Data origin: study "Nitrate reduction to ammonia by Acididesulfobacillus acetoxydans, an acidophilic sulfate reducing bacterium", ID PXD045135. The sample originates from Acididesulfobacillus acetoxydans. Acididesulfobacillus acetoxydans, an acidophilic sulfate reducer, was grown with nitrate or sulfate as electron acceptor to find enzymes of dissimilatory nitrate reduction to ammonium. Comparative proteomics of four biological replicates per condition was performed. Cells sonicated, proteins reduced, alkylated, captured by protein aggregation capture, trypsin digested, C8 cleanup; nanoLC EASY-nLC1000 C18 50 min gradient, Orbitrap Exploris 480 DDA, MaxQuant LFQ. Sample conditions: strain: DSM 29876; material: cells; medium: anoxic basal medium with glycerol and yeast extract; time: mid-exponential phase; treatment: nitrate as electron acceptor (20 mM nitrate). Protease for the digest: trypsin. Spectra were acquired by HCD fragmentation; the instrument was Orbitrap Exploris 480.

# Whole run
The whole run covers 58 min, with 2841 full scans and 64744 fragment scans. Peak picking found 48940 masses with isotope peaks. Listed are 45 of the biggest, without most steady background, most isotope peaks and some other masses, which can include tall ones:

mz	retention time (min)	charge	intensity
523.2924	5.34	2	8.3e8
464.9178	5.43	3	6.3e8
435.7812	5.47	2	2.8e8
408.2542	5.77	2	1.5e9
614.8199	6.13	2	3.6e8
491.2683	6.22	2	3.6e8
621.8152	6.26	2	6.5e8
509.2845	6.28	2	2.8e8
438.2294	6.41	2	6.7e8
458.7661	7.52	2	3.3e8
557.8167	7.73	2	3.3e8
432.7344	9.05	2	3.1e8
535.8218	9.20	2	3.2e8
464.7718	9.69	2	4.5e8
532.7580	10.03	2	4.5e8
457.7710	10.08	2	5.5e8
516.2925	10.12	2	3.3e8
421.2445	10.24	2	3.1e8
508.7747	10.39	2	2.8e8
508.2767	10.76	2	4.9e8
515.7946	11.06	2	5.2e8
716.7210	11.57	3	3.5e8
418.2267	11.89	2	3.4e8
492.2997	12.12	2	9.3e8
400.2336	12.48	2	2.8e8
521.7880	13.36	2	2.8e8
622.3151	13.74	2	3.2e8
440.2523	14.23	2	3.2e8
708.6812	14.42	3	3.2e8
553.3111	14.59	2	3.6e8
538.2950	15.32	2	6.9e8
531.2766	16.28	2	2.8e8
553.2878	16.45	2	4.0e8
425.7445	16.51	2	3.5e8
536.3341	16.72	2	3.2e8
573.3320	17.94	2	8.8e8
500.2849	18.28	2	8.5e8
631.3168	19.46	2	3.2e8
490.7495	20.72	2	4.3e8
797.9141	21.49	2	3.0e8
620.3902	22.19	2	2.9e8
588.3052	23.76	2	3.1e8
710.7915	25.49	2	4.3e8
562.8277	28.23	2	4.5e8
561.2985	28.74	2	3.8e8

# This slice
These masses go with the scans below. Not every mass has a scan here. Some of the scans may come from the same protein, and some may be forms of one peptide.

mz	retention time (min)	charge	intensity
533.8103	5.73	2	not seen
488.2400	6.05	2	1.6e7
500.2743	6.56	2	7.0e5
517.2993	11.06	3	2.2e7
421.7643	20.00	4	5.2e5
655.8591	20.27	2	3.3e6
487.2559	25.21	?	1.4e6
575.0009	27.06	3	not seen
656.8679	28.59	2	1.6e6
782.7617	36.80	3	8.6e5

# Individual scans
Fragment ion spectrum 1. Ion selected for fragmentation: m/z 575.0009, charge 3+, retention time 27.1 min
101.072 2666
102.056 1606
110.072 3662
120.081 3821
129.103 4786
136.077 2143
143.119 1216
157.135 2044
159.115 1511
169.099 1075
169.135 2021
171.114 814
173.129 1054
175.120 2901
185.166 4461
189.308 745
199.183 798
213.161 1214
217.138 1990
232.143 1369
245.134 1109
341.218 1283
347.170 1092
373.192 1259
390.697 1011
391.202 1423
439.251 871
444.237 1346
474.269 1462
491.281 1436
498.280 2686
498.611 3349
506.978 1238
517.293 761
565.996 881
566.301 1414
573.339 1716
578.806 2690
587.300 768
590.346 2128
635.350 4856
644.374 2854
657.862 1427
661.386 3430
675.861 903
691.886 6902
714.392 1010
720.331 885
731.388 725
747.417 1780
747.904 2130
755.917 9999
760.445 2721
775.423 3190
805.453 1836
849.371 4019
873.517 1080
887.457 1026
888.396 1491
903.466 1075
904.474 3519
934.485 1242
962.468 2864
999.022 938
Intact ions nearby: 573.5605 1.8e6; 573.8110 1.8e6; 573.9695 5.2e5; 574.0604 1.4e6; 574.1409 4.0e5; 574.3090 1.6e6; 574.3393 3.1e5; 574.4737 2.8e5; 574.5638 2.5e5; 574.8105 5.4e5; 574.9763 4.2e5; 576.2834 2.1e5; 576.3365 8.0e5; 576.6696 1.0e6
Identified fragments: 175.120 = y1, 587.300 = y4, 578.806 = y9(2+), 635.350 = y10(2+), 691.886 = y11(2+), 755.917 = y12(2+), 805.453 = y13(2+), 213.161 = b2, 341.218 = b3, 747.417 = y12-NH3(2+), 185.166 = a2, 101.072 = immonium Q, 102.056 = immonium E, 110.072 = immonium H, 120.081 = immonium F
Candidates, best first: {"LVQILGNLREHFQR": "99%"}
Looks chimeric with: LMQMAVELGR [z=2] - 232.143 = y2, 245.134 = b2, 373.192 = b3, 474.269 = y4, 573.339 = y5, 644.374 = y6

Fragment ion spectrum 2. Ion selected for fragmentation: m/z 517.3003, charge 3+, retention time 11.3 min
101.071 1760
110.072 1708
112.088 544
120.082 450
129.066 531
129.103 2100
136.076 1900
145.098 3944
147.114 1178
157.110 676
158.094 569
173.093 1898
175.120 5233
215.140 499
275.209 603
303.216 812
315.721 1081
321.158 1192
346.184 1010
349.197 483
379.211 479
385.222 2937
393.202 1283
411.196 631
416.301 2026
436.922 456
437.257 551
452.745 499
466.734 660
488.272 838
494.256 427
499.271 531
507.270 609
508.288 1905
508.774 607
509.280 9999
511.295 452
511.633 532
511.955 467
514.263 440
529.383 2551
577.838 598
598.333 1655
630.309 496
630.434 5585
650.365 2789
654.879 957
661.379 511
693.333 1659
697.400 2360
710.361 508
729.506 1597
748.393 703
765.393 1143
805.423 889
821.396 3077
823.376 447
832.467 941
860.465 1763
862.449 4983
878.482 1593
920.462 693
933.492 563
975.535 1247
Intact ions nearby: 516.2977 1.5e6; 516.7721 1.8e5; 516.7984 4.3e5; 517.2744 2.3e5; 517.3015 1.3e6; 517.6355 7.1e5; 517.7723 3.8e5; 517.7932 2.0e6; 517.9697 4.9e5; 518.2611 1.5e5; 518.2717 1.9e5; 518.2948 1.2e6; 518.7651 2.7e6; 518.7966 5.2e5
Identified fragments: 175.120 = y1, 303.216 = y2, 416.301 = y3, 529.383 = y4, 630.434 = y5, 315.721 = y5(2+), 729.506 = y6, 654.879 = y11(2+), 436.922 = y11(3+), 129.066 = b2, 379.211 = b4, 507.270 = b5, 693.333 = b7, 821.396 = b8, 920.462 = b9, 157.110 = y1-H2O, 158.094 = y1-NH3, 577.838 = y10-NH3(2+), 101.071 = a2, 511.295 = prec-H2O(3+), 110.072 = immonium H, 112.088 = immonium R-NH3, 511.633 = prec-H2O(3+) iso1
Candidates, best first: {"GAIHQGEQVTLIKR": "99%"}
Looks chimeric with: RLDNVVYR [z=2] - 385.222 = b3, 437.257 = y3, 598.333 = b5, 650.365 = y5, 697.400 = b6, 765.393 = y6, 860.465 = b7, 878.482 = y7

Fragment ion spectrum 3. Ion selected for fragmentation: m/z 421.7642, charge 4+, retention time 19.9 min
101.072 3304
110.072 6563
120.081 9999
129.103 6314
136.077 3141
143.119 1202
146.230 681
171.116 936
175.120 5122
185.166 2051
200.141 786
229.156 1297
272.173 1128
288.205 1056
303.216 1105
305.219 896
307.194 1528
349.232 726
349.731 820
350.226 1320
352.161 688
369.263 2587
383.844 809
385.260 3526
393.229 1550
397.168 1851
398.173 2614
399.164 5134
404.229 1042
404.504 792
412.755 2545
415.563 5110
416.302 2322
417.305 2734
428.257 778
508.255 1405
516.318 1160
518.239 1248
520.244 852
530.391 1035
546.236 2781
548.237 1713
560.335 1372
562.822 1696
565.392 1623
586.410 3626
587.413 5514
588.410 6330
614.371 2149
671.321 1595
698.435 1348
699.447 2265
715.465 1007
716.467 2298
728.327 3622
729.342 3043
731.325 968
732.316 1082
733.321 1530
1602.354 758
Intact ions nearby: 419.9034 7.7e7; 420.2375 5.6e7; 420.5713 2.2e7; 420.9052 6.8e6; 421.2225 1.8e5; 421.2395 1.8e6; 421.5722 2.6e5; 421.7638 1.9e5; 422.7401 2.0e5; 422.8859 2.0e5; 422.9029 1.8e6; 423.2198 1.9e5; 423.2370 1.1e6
Identified fragments: 175.120 = y1, 288.205 = y2, 385.260 = y3, 560.335 = y9(2+), 369.263 = b3, 565.392 = b5, 136.077 = immonium Y
Candidates, best first: {"RLVPVKLDSYKPLR": "90%"}

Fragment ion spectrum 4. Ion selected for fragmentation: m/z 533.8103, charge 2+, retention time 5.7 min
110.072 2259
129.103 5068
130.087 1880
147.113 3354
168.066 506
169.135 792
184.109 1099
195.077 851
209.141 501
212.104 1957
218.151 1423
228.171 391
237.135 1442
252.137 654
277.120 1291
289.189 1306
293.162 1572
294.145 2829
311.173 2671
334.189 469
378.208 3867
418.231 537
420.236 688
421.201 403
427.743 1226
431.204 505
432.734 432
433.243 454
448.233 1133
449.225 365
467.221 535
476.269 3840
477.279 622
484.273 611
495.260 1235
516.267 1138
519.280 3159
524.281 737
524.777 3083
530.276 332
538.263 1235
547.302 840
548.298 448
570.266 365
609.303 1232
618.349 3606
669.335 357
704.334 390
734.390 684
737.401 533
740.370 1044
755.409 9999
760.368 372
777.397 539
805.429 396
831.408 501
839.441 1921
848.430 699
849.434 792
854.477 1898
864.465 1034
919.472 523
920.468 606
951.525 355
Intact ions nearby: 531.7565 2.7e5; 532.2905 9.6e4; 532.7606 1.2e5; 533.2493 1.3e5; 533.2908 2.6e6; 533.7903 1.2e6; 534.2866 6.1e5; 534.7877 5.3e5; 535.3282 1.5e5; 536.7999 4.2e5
Identified fragments: 570.266 = y4, 669.335 = y5, 740.370 = y6, 839.441 = y7, 484.273 = y8(2+), 228.171 = b2, 110.072 = immonium H
Candidates, best first: {"VKVAVEEHR": "90%"}
Looks chimeric with: NPVHVTEAAK [z=2] - 147.113 = y1, 212.104 = b2, 218.151 = y2, 289.189 = y3, 311.173 = b3, 418.231 = y4, 448.233 = b4, 519.280 = y5, 547.302 = b5, 618.349 = y6, 755.409 = y7, 777.397 = b7, 848.430 = b8, 854.477 = y8, 919.472 = b9, 951.525 = y9

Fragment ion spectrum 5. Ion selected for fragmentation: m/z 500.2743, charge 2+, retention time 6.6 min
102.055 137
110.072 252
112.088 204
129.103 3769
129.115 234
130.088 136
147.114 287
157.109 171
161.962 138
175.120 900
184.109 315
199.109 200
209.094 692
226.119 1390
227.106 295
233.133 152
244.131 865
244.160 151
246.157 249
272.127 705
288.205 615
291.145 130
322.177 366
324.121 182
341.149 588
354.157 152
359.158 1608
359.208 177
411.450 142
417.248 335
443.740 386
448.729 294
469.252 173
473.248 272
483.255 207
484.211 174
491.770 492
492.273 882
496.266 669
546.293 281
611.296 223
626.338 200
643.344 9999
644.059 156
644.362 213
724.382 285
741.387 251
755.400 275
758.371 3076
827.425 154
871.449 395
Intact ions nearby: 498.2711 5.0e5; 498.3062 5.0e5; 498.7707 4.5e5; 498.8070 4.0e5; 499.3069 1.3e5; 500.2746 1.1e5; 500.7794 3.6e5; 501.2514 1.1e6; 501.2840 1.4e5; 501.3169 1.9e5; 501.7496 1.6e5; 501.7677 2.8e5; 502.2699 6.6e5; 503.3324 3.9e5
Identified fragments: 175.120 = y1, 359.208 = y3, 496.266 = y4, 611.296 = y5, 724.382 = y6, 871.449 = y7, 157.109 = y1-H2O, 244.131 = b4-NH3(2+), 491.770 = prec-NH3(2+), 110.072 = immonium H, 112.088 = immonium R-NH3, 129.115 = immonium R
Candidates, best first: {"KFLDHPSR": "90%"}
Looks chimeric with: DKDPEELR [z=2] - 288.205 = y2, 359.158 = b3, 417.248 = y3, 546.293 = y4, 643.344 = y5, 758.371 = y6

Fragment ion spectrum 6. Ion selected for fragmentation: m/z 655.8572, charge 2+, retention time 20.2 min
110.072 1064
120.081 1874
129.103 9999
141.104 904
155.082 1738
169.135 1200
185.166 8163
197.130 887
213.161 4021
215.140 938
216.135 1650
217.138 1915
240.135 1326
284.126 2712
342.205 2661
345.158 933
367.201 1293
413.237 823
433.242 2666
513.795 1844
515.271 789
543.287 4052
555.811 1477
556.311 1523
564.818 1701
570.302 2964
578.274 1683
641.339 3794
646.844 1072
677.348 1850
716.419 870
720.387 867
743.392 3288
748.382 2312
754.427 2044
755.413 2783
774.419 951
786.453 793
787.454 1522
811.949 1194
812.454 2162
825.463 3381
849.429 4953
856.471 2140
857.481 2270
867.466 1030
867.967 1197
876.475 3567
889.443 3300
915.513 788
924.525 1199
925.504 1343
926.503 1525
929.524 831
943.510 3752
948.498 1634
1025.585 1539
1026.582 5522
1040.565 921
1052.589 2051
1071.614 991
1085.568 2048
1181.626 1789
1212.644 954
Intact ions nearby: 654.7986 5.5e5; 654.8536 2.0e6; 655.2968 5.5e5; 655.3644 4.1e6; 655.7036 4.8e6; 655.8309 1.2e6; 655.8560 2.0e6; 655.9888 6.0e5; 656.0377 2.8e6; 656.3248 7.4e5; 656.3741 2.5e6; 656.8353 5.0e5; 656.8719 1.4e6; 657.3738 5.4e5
Identified fragments: no assignments
Candidates, best first: no reliable match
A peptide near this m/z would explain some peaks: LVEIAEKEGAVAIAHGATGK [z=3] - 213.161 = b2, 342.205 = b3, 433.242 = y5, 570.302 = y6, 641.339 = y7, 825.463 = y9, 924.525 = y10, 1040.565 = b10, 1052.589 = y12, 1181.626 = y13

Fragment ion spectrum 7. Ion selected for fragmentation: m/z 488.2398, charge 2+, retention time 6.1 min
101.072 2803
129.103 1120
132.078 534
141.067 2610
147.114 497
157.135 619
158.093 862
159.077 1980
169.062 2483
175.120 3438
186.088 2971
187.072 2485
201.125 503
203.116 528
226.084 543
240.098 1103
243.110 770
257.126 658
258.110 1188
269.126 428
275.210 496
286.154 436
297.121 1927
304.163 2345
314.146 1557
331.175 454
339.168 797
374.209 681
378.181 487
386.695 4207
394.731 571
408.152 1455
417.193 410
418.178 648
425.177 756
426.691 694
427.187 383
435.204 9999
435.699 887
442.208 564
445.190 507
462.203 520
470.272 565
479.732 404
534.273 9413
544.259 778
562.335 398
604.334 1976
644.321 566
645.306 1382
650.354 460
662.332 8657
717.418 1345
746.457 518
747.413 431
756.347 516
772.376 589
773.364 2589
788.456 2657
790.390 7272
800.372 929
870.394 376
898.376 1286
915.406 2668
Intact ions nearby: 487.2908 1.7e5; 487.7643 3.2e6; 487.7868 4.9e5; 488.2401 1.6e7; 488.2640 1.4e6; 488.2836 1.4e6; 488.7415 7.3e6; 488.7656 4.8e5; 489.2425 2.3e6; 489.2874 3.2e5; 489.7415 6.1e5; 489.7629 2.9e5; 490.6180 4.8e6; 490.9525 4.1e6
Identified fragments: 175.120 = y1, 304.163 = y2, 435.204 = y3, 534.273 = y4, 662.332 = y5, 790.390 = y6, 186.088 = b2, 314.146 = b3, 442.208 = b4, 417.193 = y3-H2O, 418.178 = y3-NH3, 644.321 = y5-H2O, 645.306 = y5-NH3, 772.376 = y6-H2O, 773.364 = y6-NH3, 386.695 = y6-H2O(2+), 169.062 = b2-NH3, 297.121 = b3-NH3, 425.177 = b4-NH3, 158.093 = a2, 286.154 = a3, 243.110 = int NQ, 257.126 = int QQ, 101.072 = immonium Q
Candidates, best first: {"ANQQVMER": "99%"}

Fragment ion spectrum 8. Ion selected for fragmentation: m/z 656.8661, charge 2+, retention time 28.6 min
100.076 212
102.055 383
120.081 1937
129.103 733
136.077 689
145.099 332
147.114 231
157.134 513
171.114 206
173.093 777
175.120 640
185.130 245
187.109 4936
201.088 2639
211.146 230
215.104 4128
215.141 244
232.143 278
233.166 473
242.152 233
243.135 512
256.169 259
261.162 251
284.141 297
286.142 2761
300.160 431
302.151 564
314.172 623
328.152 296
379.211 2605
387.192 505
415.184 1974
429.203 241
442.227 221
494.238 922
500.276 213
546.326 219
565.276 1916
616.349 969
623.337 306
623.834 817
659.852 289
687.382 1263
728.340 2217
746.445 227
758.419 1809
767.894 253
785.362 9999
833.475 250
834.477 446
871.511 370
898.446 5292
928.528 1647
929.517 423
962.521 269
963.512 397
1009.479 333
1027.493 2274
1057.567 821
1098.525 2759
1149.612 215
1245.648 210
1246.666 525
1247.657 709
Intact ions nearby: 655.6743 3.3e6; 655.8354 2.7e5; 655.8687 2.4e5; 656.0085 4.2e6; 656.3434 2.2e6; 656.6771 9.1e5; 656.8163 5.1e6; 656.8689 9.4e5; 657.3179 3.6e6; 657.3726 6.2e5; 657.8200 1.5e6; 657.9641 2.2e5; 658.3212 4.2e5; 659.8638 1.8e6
Identified fragments: 175.120 = y1, 616.349 = y6, 687.382 = y7, 758.419 = y8, 871.511 = y9, 928.528 = y10, 1057.567 = y11, 256.169 = b3, 442.227 = b5, 102.055 = immonium E
Candidates, best first: {"AALEGLAAGLAAER": "90%"}
Looks chimeric with: DVAELGYADFGR [z=2] - 215.104 = b2, 232.143 = y2, 286.142 = b3, 379.211 = y3, 415.184 = b4, 494.238 = y4, 565.276 = y5, 728.340 = y6, 785.362 = y7, 898.446 = y8, 1027.493 = y9, 1098.525 = y10

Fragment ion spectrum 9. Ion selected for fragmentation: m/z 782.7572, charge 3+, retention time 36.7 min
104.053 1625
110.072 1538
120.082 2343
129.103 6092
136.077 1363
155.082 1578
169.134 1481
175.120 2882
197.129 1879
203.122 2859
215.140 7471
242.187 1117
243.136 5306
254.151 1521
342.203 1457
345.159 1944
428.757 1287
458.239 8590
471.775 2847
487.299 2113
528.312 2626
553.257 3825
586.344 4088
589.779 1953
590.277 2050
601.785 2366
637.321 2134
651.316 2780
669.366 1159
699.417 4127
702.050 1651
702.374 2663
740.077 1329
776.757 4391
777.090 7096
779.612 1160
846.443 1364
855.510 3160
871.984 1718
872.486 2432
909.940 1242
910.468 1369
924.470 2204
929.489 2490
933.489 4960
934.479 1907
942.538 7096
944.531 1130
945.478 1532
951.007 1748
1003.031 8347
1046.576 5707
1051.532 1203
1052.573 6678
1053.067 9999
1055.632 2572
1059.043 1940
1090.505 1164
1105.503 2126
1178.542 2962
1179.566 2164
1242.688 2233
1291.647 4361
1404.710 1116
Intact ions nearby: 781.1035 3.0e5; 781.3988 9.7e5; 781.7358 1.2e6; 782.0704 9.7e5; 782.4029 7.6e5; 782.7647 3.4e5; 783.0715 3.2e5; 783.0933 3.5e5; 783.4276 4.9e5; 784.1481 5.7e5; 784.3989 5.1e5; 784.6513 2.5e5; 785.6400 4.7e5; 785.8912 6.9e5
Identified fragments: 175.120 = y1, 458.239 = y4, 699.417 = y6, 855.510 = y8, 942.538 = y9, 471.775 = y9(2+), 1055.632 = y10, 528.312 = y10(2+), 871.984 = y16(2+), 929.489 = y17(2+), 1003.031 = y18(2+), 1052.573 = y19(2+), 702.050 = y19(3+), 243.136 = b2, 342.203 = b3, 1178.542 = b10, 589.779 = b10(2+), 1291.647 = b11, 1404.710 = b12, 1090.505 = b9-NH3, 637.321 = b11-H2O(2+), 215.140 = a2, 776.757 = prec-H2O(3+), 777.090 = prec-NH3(3+), 155.082 = int PG, 242.187 = int LK, 104.053 = immonium M, 120.082 = immonium F, 590.277 = b10(2+) iso1, 872.486 = y16(2+) iso1, 1053.067 = y19(2+) iso1
Candidates, best first: {"EIVFDSMREAIISGVLKPGER": "99%"}
Looks chimeric with: MVNIAMHGHNPVLSEMVVAAAR [z=3] - 345.159 = b3, 487.299 = y5, 933.489 = y9, 1046.576 = y10, 1105.503 = b10, 1242.688 = y12

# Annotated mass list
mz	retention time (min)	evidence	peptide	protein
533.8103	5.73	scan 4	VKVAVEEHR	FCD domain protein (A0A8S0W1U0)
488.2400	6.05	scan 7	ANQQVMER	bipA
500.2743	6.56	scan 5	KFLDHPSR	bipA
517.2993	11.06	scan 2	GAIHQGEQVTLIKR	bipA
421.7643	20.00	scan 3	RLVPVKLDSYKPLR	FCD domain protein (A0A8S0W1U0)
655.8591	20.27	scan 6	unlabelled	-
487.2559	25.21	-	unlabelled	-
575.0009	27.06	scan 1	LVQILGNLREHFQR	FCD domain protein (A0A8S0W1U0)
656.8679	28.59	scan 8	AALEGLAAGLAAER	FCD domain protein (A0A8S0W1U0)
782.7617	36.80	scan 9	EIVFDSMREAIISGVLKPGER	FCD domain protein (A0A8S0W1U0)

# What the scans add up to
- Scans 1, 3, 4, 8 and 9: 5 peptides of FCD domain protein (DEACI_0522, A0A8S0W1U0). These scans cover residues 4-38, 94-107, 153-166 and 178-186 of its 229 residues.
- Scans 2, 5 and 7: 3 peptides of Large ribosomal subunit assembly factor BipA (bipA, A0A8S0W8M9). These scans cover residues 35-42, 230-243 and 590-597 of its 607 residues.